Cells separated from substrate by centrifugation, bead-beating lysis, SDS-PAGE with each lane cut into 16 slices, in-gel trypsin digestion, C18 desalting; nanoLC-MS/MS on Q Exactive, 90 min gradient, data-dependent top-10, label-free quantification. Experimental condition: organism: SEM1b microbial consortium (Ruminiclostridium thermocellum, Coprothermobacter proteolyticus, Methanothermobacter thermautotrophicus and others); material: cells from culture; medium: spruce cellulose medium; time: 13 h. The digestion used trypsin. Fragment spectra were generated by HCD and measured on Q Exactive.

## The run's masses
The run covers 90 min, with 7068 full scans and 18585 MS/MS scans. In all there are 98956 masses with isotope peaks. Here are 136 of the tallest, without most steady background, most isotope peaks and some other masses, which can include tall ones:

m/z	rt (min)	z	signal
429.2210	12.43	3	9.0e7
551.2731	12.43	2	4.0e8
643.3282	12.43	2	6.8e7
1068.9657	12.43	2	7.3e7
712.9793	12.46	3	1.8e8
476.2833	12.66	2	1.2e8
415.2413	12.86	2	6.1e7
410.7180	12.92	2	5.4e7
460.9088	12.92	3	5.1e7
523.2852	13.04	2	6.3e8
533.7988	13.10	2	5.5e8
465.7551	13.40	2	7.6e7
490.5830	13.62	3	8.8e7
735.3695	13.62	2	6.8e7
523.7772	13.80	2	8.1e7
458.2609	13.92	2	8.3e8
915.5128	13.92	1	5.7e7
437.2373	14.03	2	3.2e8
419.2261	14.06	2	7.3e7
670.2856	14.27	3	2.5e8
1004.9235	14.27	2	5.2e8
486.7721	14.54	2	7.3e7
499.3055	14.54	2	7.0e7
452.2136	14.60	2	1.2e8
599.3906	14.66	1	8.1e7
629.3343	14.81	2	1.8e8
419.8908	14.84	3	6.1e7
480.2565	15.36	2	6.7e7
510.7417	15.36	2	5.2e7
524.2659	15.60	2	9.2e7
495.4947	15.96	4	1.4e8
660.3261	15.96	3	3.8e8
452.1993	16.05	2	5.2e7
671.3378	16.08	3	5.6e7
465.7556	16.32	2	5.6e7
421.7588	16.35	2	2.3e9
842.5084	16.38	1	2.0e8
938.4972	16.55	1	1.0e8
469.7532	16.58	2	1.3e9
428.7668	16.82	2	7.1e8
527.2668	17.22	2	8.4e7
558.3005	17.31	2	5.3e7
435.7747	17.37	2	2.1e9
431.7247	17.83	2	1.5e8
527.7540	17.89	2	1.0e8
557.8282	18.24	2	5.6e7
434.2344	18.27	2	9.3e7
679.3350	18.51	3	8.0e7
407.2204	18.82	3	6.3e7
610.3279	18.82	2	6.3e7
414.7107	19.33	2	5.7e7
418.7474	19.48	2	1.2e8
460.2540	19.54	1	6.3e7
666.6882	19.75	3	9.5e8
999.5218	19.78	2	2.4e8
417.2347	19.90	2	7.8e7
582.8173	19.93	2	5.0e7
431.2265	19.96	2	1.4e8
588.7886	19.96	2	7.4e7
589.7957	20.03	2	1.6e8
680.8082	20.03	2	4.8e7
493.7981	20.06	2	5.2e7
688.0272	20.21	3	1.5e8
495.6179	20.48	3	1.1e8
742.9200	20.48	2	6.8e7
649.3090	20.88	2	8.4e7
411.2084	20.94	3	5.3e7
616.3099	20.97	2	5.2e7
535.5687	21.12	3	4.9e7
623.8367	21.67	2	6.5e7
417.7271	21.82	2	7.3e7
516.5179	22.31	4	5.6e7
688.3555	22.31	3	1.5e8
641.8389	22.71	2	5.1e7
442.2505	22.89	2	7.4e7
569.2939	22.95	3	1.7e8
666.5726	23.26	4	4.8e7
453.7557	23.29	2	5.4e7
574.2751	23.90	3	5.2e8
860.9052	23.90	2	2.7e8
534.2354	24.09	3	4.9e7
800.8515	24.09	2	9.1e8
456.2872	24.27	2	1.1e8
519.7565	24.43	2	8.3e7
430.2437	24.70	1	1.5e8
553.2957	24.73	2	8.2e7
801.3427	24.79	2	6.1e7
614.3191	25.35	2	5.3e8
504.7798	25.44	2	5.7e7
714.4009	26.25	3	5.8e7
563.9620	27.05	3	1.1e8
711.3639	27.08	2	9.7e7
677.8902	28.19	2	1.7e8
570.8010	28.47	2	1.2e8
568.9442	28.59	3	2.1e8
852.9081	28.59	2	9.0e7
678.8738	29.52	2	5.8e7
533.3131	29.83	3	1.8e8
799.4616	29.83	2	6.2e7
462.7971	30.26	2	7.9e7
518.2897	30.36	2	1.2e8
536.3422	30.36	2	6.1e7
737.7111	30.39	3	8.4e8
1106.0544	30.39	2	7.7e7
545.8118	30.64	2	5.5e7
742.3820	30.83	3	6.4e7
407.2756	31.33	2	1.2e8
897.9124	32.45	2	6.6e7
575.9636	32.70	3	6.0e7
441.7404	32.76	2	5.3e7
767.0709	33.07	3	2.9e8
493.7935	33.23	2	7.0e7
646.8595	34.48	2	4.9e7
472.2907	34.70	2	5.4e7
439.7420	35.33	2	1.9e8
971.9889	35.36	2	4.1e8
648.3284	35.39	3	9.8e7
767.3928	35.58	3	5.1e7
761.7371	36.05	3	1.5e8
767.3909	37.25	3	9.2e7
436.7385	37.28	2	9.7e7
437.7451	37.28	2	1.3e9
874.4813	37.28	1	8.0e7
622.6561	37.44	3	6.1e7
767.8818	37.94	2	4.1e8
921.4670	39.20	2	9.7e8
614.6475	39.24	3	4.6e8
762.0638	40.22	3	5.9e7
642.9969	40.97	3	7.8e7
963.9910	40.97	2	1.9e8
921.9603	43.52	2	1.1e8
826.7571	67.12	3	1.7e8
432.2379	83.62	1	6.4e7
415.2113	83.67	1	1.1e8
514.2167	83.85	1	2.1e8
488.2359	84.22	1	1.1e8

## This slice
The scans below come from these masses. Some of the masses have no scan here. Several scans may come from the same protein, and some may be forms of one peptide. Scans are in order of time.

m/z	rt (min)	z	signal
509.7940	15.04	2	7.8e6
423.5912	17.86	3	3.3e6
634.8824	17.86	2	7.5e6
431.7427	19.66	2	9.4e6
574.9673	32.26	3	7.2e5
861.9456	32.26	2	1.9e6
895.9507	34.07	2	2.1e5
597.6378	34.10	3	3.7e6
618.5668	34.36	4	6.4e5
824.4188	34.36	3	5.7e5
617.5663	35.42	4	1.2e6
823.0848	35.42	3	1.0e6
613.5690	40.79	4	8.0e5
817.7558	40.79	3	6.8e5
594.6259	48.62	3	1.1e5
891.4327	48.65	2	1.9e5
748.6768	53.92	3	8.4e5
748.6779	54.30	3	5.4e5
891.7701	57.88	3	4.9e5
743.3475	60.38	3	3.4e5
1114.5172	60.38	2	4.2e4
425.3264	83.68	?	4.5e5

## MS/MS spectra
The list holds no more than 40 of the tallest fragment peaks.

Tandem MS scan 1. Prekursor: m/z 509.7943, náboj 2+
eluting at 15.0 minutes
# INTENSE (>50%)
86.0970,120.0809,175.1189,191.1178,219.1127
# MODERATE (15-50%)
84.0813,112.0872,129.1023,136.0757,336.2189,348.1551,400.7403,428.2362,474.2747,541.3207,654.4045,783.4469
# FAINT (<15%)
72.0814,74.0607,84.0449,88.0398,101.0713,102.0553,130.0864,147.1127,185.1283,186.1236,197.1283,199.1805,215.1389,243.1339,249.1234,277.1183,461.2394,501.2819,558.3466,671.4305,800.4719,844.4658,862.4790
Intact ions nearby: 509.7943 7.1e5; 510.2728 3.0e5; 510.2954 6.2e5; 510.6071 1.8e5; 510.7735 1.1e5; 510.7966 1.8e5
Candidate sequences:
  AFEIINRR, 98%
Peak assignments: y_1 at 175.1189 | y_4 at 558.3466 | y_5 at 671.4305 | y_5++ at 336.2189 | y_6 at 800.4719 | y_6++ at 400.7403 | y_7++ at 474.2747 | b_2 at 219.1127 | b_3 at 348.1551 | b_4 at 461.2394 | b_7 at 844.4658 | y_3-NH3 at 428.2362 | y_4-NH3 at 541.3207 | y_5-NH3 at 654.4045 | y_6-NH3 at 783.4469 | a_2 at 191.1178 | precursor-NH3++ at 501.2819 | internal EI-CO at 215.1389 | internal EI at 243.1339 | internal FE-CO at 249.1234 | internal FE at 277.1183 | E-H2O immonium at 84.0449 | L/I immonium at 86.0970 | E immonium at 102.0553 | R-NH3 immonium at 112.0872 | F immonium at 120.0809

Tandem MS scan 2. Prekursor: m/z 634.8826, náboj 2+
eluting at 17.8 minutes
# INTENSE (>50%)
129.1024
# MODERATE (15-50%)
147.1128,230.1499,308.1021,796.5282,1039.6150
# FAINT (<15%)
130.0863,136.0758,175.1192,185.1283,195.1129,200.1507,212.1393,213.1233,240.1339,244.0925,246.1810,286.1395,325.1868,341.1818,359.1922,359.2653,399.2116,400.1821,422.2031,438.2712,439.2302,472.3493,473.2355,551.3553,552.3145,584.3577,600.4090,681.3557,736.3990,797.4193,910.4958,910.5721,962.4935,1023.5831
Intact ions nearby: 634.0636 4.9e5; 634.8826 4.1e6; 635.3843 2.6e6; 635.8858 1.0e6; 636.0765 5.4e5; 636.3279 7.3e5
Candidate sequences:
  TKENPVQILVK, 99%
Peak assignments: y_1 at 147.1128 | y_2 at 246.1810 | y_3 at 359.2653 | y_4 at 472.3493 | y_5 at 600.4090 | y_7 at 796.5282 | y_8 at 910.5721 | y_9 at 1039.6150 | y_10++ at 584.3577 | b_2 at 230.1499 | b_3 at 359.1922 | b_4 at 473.2355 | b_7 at 797.4193 | b_7++ at 399.2116 | b_8 at 910.4958 | b_9 at 1023.5831 | y_1-H2O at 129.1024 | y_1-NH3 at 130.0863 | b_2-H2O at 212.1393 | b_2-NH3 at 213.1233 | b_3-H2O at 341.1818 | internal EN at 244.0925 | internal PVQ at 325.1868 | internal PVQI at 438.2712 | internal NPVQ at 439.2302 | internal PVQIL at 551.3553

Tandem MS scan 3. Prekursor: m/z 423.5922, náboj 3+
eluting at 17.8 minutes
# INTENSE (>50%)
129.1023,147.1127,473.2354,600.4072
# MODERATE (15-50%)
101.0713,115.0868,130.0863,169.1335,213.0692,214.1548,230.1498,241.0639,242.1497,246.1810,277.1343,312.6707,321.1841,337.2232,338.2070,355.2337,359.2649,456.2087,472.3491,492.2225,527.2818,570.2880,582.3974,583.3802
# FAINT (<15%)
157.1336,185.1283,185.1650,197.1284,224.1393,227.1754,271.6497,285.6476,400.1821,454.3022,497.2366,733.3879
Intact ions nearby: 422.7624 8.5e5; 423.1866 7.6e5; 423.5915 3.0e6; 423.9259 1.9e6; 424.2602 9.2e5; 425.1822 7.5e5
Same neutral mass as scan 2, in a different charge state and at about the same time. Recurring here: that scan's b_2, b_4, y_1, y_2, y_3, y_4 and y_5.
Candidate sequences:
  TKENPVQILVK, 99%
Peak assignments: y_1 at 147.1127 | y_2 at 246.1810 | y_3 at 359.2649 | y_4 at 472.3491 | y_5 at 600.4072 | b_2 at 230.1498 | b_4 at 473.2354 | b_5 at 570.2880 | b_5++ at 285.6476 | y_1-H2O at 129.1023 | y_1-NH3 at 130.0863 | y_5-NH3 at 583.3802 | b_4-NH3 at 456.2087 | b_5-NH3++ at 277.1343 | internal PV-CO at 169.1335 | internal PV at 197.1284 | internal QI-CO at 214.1548 | internal IL at 227.1754 | internal QI at 242.1497 | internal QIL at 355.2337 | internal VQIL at 454.3022 | Q immonium at 101.0713

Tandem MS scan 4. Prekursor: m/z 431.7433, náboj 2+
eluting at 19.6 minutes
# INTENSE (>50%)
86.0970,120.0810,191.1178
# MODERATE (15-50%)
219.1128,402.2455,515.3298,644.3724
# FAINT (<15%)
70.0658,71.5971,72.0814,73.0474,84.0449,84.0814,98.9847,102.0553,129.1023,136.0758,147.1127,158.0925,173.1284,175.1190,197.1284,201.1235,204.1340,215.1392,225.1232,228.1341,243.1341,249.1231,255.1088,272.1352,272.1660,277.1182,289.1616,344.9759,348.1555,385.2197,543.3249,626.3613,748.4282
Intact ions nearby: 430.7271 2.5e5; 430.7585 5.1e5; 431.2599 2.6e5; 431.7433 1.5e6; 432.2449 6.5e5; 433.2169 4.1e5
Compared with scan 1, this peptide measures about 156.10 Da lighter. Recurring here: that scan's b_2, b_3 and y_1. Shifted by that mass: scan 1's y_4 to 402.2455 (y_3 here), y_5 to 515.3298 (y_4 here), y_6 to 644.3724 (y_5 here).
Candidate sequences:
  AFEIINR, 99%
Peak assignments: y_1 at 175.1190 | y_2 at 289.1616 | y_3 at 402.2455 | y_4 at 515.3298 | y_5 at 644.3724 | b_2 at 219.1128 | b_3 at 348.1555 | y_1-NH3 at 158.0925 | y_2-NH3 at 272.1352 | y_3-NH3 at 385.2197 | y_5-H2O at 626.3613 | a_2 at 191.1178 | internal EI-CO at 215.1392 | internal EI-H2O at 225.1232 | internal IN at 228.1341 | internal EI at 243.1341 | internal FE-CO at 249.1231 | internal FE at 277.1182 | E-H2O immonium at 84.0449 | L/I immonium at 86.0970 | E immonium at 102.0553 | F immonium at 120.0810

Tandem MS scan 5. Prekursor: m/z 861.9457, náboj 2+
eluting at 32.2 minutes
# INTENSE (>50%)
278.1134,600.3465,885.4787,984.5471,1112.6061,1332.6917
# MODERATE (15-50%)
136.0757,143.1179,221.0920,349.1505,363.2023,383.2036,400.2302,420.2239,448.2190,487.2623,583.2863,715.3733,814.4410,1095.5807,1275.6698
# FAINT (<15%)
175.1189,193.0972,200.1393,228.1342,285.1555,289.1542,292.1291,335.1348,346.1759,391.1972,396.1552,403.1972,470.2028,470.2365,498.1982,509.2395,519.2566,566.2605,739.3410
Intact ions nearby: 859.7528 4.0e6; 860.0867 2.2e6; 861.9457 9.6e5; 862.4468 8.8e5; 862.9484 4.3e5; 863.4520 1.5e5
Candidate sequences:
  YGGIGYQVAVDISPQR, 99%
Peak assignments: y_1 at 175.1189 | y_3 at 400.2302 | y_4 at 487.2623 | y_5 at 600.3465 | y_6 at 715.3733 | y_7 at 814.4410 | y_8 at 885.4787 | y_9 at 984.5471 | y_10 at 1112.6061 | y_11 at 1275.6698 | y_12 at 1332.6917 | b_2 at 221.0920 | b_3 at 278.1134 | b_4 at 391.1972 | b_5 at 448.2190 | b_7 at 739.3410 | y_3-NH3 at 383.2036 | y_4-NH3 at 470.2365 | y_10-NH3 at 1095.5807 | a_2 at 193.0972 | a_4 at 363.2023 | a_5 at 420.2239 | internal QV-CO at 200.1393 | internal QV at 228.1342 | internal GGIG at 285.1555 | internal YQ at 292.1291 | internal GYQ at 349.1505 | Y immonium at 136.0757

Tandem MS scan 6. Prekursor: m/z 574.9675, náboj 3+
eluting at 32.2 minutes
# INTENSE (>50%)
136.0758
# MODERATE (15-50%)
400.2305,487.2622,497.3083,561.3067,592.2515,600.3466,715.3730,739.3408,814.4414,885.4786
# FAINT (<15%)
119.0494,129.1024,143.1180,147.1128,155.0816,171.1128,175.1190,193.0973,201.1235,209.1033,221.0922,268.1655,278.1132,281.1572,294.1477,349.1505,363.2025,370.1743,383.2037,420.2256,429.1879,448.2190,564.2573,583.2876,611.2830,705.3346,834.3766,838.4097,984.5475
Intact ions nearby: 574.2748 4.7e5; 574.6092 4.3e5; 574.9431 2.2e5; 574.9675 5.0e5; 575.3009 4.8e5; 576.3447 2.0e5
The same neutral mass as scan 5, at another charge and at about the same time. The peaks in common include that scan's y_1, y_3, y_4, y_5, y_6, y_7, y_8 and y_9.
Candidate sequences:
  YGGIGYQVAVDISPQR, 99%
Peak assignments: y_1 at 175.1190 | y_3 at 400.2305 | y_4 at 487.2622 | y_5 at 600.3466 | y_6 at 715.3730 | y_7 at 814.4414 | y_8 at 885.4786 | y_9 at 984.5475 | b_2 at 221.0922 | b_3 at 278.1132 | b_5 at 448.2190 | b_6 at 611.2830 | b_7 at 739.3408 | b_8 at 838.4097 | y_3-NH3 at 383.2037 | a_2 at 193.0973 | a_5 at 420.2256 | a_6 at 583.2876 | internal GI-CO at 143.1180 | internal GI at 171.1128 | internal IS at 201.1235 | internal GYQ at 349.1505 | Y immonium at 136.0758

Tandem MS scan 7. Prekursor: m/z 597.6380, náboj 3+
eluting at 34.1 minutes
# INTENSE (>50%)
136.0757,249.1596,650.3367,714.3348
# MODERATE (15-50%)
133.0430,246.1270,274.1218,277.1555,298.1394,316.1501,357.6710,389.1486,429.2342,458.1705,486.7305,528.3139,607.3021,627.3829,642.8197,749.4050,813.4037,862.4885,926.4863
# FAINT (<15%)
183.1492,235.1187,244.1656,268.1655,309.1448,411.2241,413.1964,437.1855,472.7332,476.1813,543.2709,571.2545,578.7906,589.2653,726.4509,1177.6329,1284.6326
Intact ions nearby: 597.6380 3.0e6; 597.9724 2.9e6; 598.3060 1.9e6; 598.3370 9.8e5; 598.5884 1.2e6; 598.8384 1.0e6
Candidate sequences:
  YIC[Carbamidomethyl]LDSILVPHTM[Oxidation]GR, 90%
Peak assignments: y_5++ at 309.1448 | y_6 at 714.3348 | y_6++ at 357.6710 | y_7 at 813.4037 | y_8 at 926.4863 | b_2 at 277.1555 | b_3 at 437.1855 | y_6-CH4SO at 650.3367 | y_7-CH4SO at 749.4050 | y_8-CH4SO at 862.4885 | y_11-CH4SO at 1177.6329 | a_2 at 249.1596 | internal PH at 235.1187 | internal IC[Carbamidomethyl]-CO at 246.1270 | internal IC[Carbamidomethyl] at 274.1218 | internal LDS-H2O at 298.1394 | internal LDS at 316.1501 | internal C[Carbamidomethyl]LD at 389.1486 | internal LDSI at 429.2342 | internal C[Carbamidomethyl]LDS at 476.1813 | C(cam) immonium at 133.0430 | Y immonium at 136.0757
Probably co-isolated: IREHSSDFLAGAPLGIVVVANPK, charge 4, m/z 598.34; its peaks: y_2 at 244.1656 | y_5 at 528.3139 | y_6 at 627.3829 | y_7 at 726.4509 | b_12 at 1284.6326

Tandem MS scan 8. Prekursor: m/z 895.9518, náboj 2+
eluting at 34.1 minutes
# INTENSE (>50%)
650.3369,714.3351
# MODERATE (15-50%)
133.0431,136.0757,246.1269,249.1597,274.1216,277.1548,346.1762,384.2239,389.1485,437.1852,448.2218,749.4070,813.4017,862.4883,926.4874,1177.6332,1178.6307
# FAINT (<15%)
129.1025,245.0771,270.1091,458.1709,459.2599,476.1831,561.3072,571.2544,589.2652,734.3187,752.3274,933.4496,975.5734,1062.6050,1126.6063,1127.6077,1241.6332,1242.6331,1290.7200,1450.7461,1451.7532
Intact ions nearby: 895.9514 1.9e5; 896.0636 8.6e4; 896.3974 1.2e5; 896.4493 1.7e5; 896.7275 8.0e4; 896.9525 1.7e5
The same neutral mass as scan 7, at another charge and at about the same time. Shared peaks include scan 7's b_2, b_3, y_6, y_7 and y_8.
Candidate sequences:
  YIC[Carbamidomethyl]LDSILVPHTM[Oxidation]GR, 99%
Peak assignments: y_6 at 714.3351 | y_7 at 813.4017 | y_8 at 926.4874 | y_10 at 1126.6063 | y_11 at 1241.6332 | b_2 at 277.1548 | b_3 at 437.1852 | b_6 at 752.3274 | y_6-CH4SO at 650.3369 | y_7-CH4SO at 749.4070 | y_8-CH4SO at 862.4883 | y_9-CH4SO at 975.5734 | y_10-CH4SO at 1062.6050 | y_11-CH4SO at 1177.6332 | y_12-CH4SO at 1290.7200 | y_13-CH4SO at 1450.7461 | b_6-H2O at 734.3187 | a_2 at 249.1597 | internal C[Carbamidomethyl]LD at 389.1485 | internal C[Carbamidomethyl]LDS at 476.1831 | C(cam) immonium at 133.0431 | Y immonium at 136.0757 | y_10 isotope at 1127.6077 | y_11-CH4SO isotope at 1178.6307 | y_11 isotope at 1242.6331 | y_13-CH4SO isotope at 1451.7532

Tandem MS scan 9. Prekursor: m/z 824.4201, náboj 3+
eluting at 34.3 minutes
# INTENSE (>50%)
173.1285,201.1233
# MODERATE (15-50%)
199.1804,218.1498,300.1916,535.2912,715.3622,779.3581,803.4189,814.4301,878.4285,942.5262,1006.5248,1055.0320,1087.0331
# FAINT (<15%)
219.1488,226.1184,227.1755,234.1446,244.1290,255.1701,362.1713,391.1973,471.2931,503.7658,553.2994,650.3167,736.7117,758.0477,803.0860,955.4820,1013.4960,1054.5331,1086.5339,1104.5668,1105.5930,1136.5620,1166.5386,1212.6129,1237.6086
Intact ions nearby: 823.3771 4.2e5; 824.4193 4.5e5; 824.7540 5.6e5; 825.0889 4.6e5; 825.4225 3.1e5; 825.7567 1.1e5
Candidate sequences:
  SLVFDKW[Trp->Kynurenin]ELDEVKVEDM[Oxidation]GLAK, 85%
Peak assignments: y_2 at 218.1498 | y_5 at 535.2912 | y_6 at 650.3167 | y_7 at 779.3581 | y_8 at 878.4285 | y_9 at 1006.5248 | y_9++ at 503.7658 | y_10 at 1105.5930 | y_10++ at 553.2994 | y_16++ at 955.4820 | y_18++ at 1086.5339 | b_2 at 201.1233 | b_3 at 300.1916 | b_10 at 1237.6086 | y_5-CH4SO at 471.2931 | y_7-CH4SO at 715.3622 | y_8-CH4SO at 814.4301 | y_9-CH4SO at 942.5262 | y_18-CH4SO++ at 1054.5331 | b_9-H2O at 1104.5668 | a_2 at 173.1285 | precursor-CH4SO+++ at 803.0860 | internal DK at 244.1290 | internal VFD at 362.1713 | internal FDK at 391.1973 | precursor-CH4SO+++ isotope at 803.4189 | y_18-CH4SO++ isotope at 1055.0320 | y_18++ isotope at 1087.0331

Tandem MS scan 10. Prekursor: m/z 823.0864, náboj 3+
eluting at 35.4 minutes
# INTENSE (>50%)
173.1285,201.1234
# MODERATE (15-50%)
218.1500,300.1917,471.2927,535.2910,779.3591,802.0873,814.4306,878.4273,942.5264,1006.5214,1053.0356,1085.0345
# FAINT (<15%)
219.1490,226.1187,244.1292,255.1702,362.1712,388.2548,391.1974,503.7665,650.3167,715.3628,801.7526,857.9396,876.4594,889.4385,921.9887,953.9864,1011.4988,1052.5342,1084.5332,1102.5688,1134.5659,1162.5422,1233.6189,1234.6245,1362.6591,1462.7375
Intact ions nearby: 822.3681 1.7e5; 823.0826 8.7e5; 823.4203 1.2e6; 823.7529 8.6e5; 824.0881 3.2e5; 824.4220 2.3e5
Against scan 9, the neutral mass is about 4.00 Da lighter. The peaks in common include that scan's b_3, y_2, y_5, y_6, y_7, y_8, y_9 and y_9++. Moved by the same mass, divided by the ion's charge: scan 9's b_10 to 1233.6189, y_18++ to 1084.5332.
Candidate sequences:
  SLVFDKWELDEVKVEDM[Oxidation]GLAK, 99%
Peak assignments: y_2 at 218.1500 | y_4 at 388.2548 | y_5 at 535.2910 | y_6 at 650.3167 | y_7 at 779.3591 | y_8 at 878.4273 | y_9 at 1006.5214 | y_9++ at 503.7665 | y_11 at 1234.6245 | y_13 at 1462.7375 | y_15++ at 889.4385 | y_18++ at 1084.5332 | b_2 at 201.1234 | b_3 at 300.1917 | b_7 at 876.4594 | b_10 at 1233.6189 | b_11 at 1362.6591 | y_5-CH4SO at 471.2927 | y_7-CH4SO at 715.3628 | y_8-CH4SO at 814.4306 | y_9-CH4SO at 942.5264 | y_18-CH4SO++ at 1052.5342 | a_2 at 173.1285 | precursor-CH4SO+++ at 801.7526 | internal DK at 244.1292 | internal VFD at 362.1712 | internal FDK at 391.1974 | precursor-CH4SO+++ isotope at 802.0873 | y_18-CH4SO++ isotope at 1053.0356 | y_18++ isotope at 1085.0345

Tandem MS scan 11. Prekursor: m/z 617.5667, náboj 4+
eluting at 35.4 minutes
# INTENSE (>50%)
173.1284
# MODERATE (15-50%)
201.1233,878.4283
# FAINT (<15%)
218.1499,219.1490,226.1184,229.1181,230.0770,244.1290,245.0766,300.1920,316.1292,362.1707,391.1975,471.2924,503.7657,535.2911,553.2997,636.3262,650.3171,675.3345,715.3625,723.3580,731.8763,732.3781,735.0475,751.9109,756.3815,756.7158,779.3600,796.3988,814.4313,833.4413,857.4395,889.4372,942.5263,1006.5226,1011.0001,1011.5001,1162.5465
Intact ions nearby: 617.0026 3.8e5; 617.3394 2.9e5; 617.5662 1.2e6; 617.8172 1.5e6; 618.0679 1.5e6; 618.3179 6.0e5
The same neutral mass as scan 10, in a different charge state and at about the same time. Shared peaks include scan 10's y_2, y_5, y_6, y_7, y_8, y_9, y_9++ and y_15++.
Candidate sequences:
  SLVFDKWELDEVKVEDM[Oxidation]GLAK, 99%
Peak assignments: y_2 at 218.1499 | y_5 at 535.2911 | y_6 at 650.3171 | y_7 at 779.3600 | y_8 at 878.4283 | y_9 at 1006.5226 | y_9++ at 503.7657 | y_10++ at 553.2997 | y_12++ at 675.3345 | y_13++ at 731.8763 | y_14++ at 796.3988 | y_15++ at 889.4372 | y_17++ at 1011.0001 | y_18+++ at 723.3580 | y_19+++ at 756.3815 | b_2 at 201.1233 | b_3 at 300.1920 | y_5-CH4SO at 471.2924 | y_7-CH4SO at 715.3625 | y_8-CH4SO at 814.4313 | y_9-CH4SO at 942.5263 | y_15-CH4SO++ at 857.4395 | a_2 at 173.1284 | internal LD at 229.1181 | internal DK at 244.1290 | internal DE at 245.0766 | internal WE at 316.1292 | internal VFD at 362.1707 | internal FDK at 391.1975 | y_13++ isotope at 732.3781 | y_19+++ isotope at 756.7158 | y_17++ isotope at 1011.5001

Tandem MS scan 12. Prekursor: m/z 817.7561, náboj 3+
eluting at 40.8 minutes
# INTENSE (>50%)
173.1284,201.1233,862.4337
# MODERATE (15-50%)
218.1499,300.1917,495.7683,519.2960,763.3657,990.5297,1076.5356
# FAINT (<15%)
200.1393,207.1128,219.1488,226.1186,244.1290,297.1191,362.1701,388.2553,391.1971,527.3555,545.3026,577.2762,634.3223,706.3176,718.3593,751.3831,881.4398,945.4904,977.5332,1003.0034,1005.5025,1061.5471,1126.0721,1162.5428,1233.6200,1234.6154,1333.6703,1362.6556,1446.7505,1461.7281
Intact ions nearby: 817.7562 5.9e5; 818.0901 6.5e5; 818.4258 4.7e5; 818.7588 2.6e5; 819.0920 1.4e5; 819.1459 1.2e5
Relative to scan 10, the neutral mass is about 15.99 Da lighter. Recurring here: that scan's b_2, b_3, b_10, b_11, y_2 and y_4. Shifted by that mass: scan 10's y_5 to 519.2960, y_6 to 634.3223, y_7 to 763.3657, y_8 to 862.4337, y_9 to 990.5297.
Candidate sequences:
  SLVFDKWELDEVKVEDMGLAK, 99%
Peak assignments: y_2 at 218.1499 | y_4 at 388.2553 | y_5 at 519.2960 | y_6 at 634.3223 | y_7 at 763.3657 | y_8 at 862.4337 | y_9 at 990.5297 | y_9++ at 495.7683 | y_10++ at 545.3026 | y_12 at 1333.6703 | y_13 at 1446.7505 | y_15++ at 881.4398 | y_16++ at 945.4904 | y_17++ at 1003.0034 | y_18++ at 1076.5356 | y_19++ at 1126.0721 | b_2 at 201.1233 | b_3 at 300.1917 | b_8 at 1005.5025 | b_10 at 1233.6200 | b_11 at 1362.6556 | b_12 at 1461.7281 | y_2-H2O at 200.1393 | a_2 at 173.1284 | internal DK at 244.1290 | internal VFD at 362.1701 | internal FDK at 391.1971 | internal FDKW at 577.2762 | b_10 isotope at 1234.6154

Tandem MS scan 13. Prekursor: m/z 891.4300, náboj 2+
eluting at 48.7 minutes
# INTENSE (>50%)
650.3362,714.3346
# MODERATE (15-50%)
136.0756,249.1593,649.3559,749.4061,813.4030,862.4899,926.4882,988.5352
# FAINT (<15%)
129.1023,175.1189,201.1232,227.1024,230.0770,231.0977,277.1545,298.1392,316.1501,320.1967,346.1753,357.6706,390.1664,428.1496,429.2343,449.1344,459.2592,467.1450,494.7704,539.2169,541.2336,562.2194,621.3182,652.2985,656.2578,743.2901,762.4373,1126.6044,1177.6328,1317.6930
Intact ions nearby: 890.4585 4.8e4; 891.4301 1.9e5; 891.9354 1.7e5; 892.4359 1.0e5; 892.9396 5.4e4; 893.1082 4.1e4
Relative to scan 8, this peptide measures about 9.04 Da lighter. Recurring here: that scan's b_2, y_6, y_7, y_8 and y_10. Shifted by that mass: that scan's b_3 to 428.1496, b_6 to 743.2901.
Candidate sequences:
  YIC[Trioxidation]LDSILVPHTM[Oxidation]GR, 85%
Peak assignments: y_1 at 175.1189 | y_6 at 714.3346 | y_7 at 813.4030 | y_8 at 926.4882 | y_10 at 1126.6044 | y_11++ at 621.3182 | b_2 at 277.1545 | b_3 at 428.1496 | b_4 at 541.2336 | b_5 at 656.2578 | b_6 at 743.2901 | y_6-CH4SO at 650.3362 | y_7-CH4SO at 749.4061 | y_8-CH4SO at 862.4899 | y_11-CH4SO at 1177.6328 | a_2 at 249.1593 | internal SI at 201.1232 | internal LDS-H2O at 298.1392 | internal LDS at 316.1501 | internal LDSI at 429.2343 | internal C[Trioxidation]LDS at 467.1450 | Y immonium at 136.0756

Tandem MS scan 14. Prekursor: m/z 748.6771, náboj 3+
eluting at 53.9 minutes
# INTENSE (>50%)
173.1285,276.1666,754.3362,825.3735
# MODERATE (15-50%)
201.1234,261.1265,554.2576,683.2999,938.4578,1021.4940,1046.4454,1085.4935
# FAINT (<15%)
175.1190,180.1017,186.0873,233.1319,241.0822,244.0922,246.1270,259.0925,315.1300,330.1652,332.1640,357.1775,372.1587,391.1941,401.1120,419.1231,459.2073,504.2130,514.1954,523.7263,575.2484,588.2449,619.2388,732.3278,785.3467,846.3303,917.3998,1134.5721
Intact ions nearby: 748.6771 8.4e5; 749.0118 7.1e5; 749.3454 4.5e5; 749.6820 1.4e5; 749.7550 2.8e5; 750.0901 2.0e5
Candidate sequences:
  SIEEC[Carbamidomethyl]LANEIM[Oxidation]LAAEYDTR, 99%
Peak assignments: y_1 at 175.1190 | y_2 at 276.1666 | y_3 at 391.1941 | y_4 at 554.2576 | y_5 at 683.2999 | y_6 at 754.3362 | y_7 at 825.3735 | y_8 at 938.4578 | y_9 at 1085.4935 | b_2 at 201.1234 | b_3 at 330.1652 | b_4 at 459.2073 | b_5 at 619.2388 | b_6 at 732.3278 | b_8 at 917.3998 | b_9 at 1046.4454 | y_9-CH4SO at 1021.4940 | y_10-CH4SO at 1134.5721 | b_7-H2O at 785.3467 | a_2 at 173.1285 | internal AN at 186.0873 | internal IM[Oxidation]-CO at 233.1319 | internal EE-H2O at 241.0822 | internal NE at 244.0922 | internal EE at 259.0925 | internal IM[Oxidation] at 261.1265 | internal ANE at 315.1300 | internal M[Oxidation]LA at 332.1640 | internal NEI at 357.1775 | internal EEC[Carbamidomethyl]-H2O at 401.1120 | internal EEC[Carbamidomethyl] at 419.1231 | internal NEIM[Oxidation] at 504.2130

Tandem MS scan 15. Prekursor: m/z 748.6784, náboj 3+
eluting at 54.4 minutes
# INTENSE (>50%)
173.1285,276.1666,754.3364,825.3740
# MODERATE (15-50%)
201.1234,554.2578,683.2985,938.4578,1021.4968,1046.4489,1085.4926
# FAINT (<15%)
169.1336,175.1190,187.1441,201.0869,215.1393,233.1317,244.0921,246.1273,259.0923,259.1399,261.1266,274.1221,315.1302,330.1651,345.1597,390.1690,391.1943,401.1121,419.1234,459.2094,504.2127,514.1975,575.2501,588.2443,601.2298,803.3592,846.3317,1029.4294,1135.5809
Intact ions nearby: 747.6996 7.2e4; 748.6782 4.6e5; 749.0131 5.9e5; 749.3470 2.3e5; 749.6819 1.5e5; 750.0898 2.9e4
Same precursor as scan 14. Recurring here: scan 14's y_2, y_3, y_4, y_5, y_6, y_7, y_8 and y_9.
Candidate sequences:
  SIEEC[Carbamidomethyl]LANEIM[Oxidation]LAAEYDTR, 99%
Peak assignments: y_1 at 175.1190 | y_2 at 276.1666 | y_3 at 391.1943 | y_4 at 554.2578 | y_5 at 683.2985 | y_6 at 754.3364 | y_7 at 825.3740 | y_8 at 938.4578 | y_9 at 1085.4926 | b_2 at 201.1234 | b_3 at 330.1651 | b_4 at 459.2094 | b_7 at 803.3592 | b_9 at 1046.4489 | y_2-NH3 at 259.1399 | y_9-CH4SO at 1021.4968 | b_5-H2O at 601.2298 | a_2 at 173.1285 | internal AE at 201.0869 | internal IM[Oxidation]-CO at 233.1317 | internal NE at 244.0921 | internal C[Carbamidomethyl]L-CO at 246.1273 | internal EE at 259.0923 | internal IM[Oxidation] at 261.1266 | internal C[Carbamidomethyl]L at 274.1221 | internal ANE at 315.1302 | internal C[Carbamidomethyl]LA at 345.1597 | internal EIM[Oxidation] at 390.1690 | internal EEC[Carbamidomethyl]-H2O at 401.1121 | internal EEC[Carbamidomethyl] at 419.1234 | internal NEIM[Oxidation] at 504.2127

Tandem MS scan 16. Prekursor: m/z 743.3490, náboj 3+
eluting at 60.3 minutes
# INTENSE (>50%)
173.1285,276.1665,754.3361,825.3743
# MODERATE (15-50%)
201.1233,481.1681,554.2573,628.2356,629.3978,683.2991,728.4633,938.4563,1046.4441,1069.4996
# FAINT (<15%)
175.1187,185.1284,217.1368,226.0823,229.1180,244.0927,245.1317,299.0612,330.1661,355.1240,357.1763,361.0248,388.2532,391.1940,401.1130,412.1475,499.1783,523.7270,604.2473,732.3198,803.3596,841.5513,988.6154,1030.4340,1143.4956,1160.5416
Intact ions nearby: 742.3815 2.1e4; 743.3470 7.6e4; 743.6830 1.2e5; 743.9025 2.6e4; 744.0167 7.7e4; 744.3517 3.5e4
Relative to scan 14, this peptide measures about 15.98 Da lighter. Shared peaks include that scan's y_1, y_2, y_3, y_4, y_5, y_6, y_7 and y_8. Moved by the same mass: that scan's y_9 to 1069.4996.
Candidate sequences:
  SIEEC[Carbamidomethyl]LANEIMLAAEYDTR, 99%
Peak assignments: y_1 at 175.1187 | y_2 at 276.1665 | y_3 at 391.1940 | y_4 at 554.2573 | y_5 at 683.2991 | y_6 at 754.3361 | y_7 at 825.3743 | y_8 at 938.4563 | y_9 at 1069.4996 | b_2 at 201.1233 | b_3 at 330.1661 | b_6 at 732.3198 | b_7 at 803.3596 | b_9 at 1046.4441 | a_2 at 173.1285 | internal LA at 185.1284 | internal IM-CO at 217.1368 | internal NE-H2O at 226.0823 | internal NE at 244.0927 | internal IM at 245.1317 | internal NEI at 357.1763

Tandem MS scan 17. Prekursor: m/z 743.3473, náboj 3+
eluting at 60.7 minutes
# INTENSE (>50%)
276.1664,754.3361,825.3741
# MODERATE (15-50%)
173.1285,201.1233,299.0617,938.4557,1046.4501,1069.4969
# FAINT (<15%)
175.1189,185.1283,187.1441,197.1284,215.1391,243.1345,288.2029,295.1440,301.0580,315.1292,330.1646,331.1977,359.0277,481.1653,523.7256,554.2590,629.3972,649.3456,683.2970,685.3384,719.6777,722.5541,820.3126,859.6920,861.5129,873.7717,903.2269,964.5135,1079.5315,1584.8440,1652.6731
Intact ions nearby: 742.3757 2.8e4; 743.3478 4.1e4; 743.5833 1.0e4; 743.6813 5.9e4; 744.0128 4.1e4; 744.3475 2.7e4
The same precursor as scan 16 and at about the same time. The peaks in common include scan 16's y_1, y_2, y_4, y_5, y_6, y_7, y_8 and y_9.
Candidate sequences:
  SIEEC[Carbamidomethyl]LANEIMLAAEYDTR, 99%
Peak assignments: y_1 at 175.1189 | y_2 at 276.1664 | y_4 at 554.2590 | y_5 at 683.2970 | y_6 at 754.3361 | y_7 at 825.3741 | y_8 at 938.4557 | y_9 at 1069.4969 | b_2 at 201.1233 | b_3 at 330.1646 | b_9 at 1046.4501 | a_2 at 173.1285 | internal LA at 185.1283 | internal IE-CO at 215.1391 | internal IE at 243.1345 | internal ANE at 315.1292

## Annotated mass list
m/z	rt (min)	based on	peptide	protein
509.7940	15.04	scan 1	AFEIINRR	rps7
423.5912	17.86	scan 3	TKENPVQILVK	rps7
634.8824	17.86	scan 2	TKENPVQILVK	rps7
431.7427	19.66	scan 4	AFEIINR	rps7
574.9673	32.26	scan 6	YGGIGYQVAVDISPQR	rps7
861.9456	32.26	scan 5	YGGIGYQVAVDISPQR	rps7
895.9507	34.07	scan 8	YIC[Carbamidomethyl]LDSILVPHTM[Oxidation]GR	rps7
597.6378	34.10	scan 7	YIC[Carbamidomethyl]LDSILVPHTM[Oxidation]GR	rps7
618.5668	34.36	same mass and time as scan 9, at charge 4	SLVFDKW[Trp->Kynurenin]ELDEVKVEDM[Oxidation]GLAK	rps7
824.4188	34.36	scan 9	SLVFDKW[Trp->Kynurenin]ELDEVKVEDM[Oxidation]GLAK	rps7
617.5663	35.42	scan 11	SLVFDKWELDEVKVEDM[Oxidation]GLAK	rps7
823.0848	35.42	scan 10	SLVFDKWELDEVKVEDM[Oxidation]GLAK	rps7
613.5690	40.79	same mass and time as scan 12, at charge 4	SLVFDKWELDEVKVEDMGLAK	rps7
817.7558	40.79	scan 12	SLVFDKWELDEVKVEDMGLAK	rps7
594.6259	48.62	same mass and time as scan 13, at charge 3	YIC[Trioxidation]LDSILVPHTM[Oxidation]GR	rps7
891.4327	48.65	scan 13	YIC[Trioxidation]LDSILVPHTM[Oxidation]GR	rps7
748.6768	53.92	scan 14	SIEEC[Carbamidomethyl]LANEIM[Oxidation]LAAEYDTR	rps7
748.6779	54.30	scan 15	SIEEC[Carbamidomethyl]LANEIM[Oxidation]LAAEYDTR	rps7
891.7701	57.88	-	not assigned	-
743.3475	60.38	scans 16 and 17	SIEEC[Carbamidomethyl]LANEIMLAAEYDTR	rps7
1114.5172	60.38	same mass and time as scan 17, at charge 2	SIEEC[Carbamidomethyl]LANEIMLAAEYDTR	rps7
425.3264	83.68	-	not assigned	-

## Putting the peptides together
- Scans 1, 2, 3, 4, 5, 6, 7, 8, 9, 10, 11, 12, 13, 14, 15, 16 and 17: 7 peptides of Small ribosomal subunit protein uS7 (rps7, O27130, Methanothermobacter thermautotrophicus). These scans cover residues 2-37, 78-96, 112-127 and 150-168 of its 186 residues.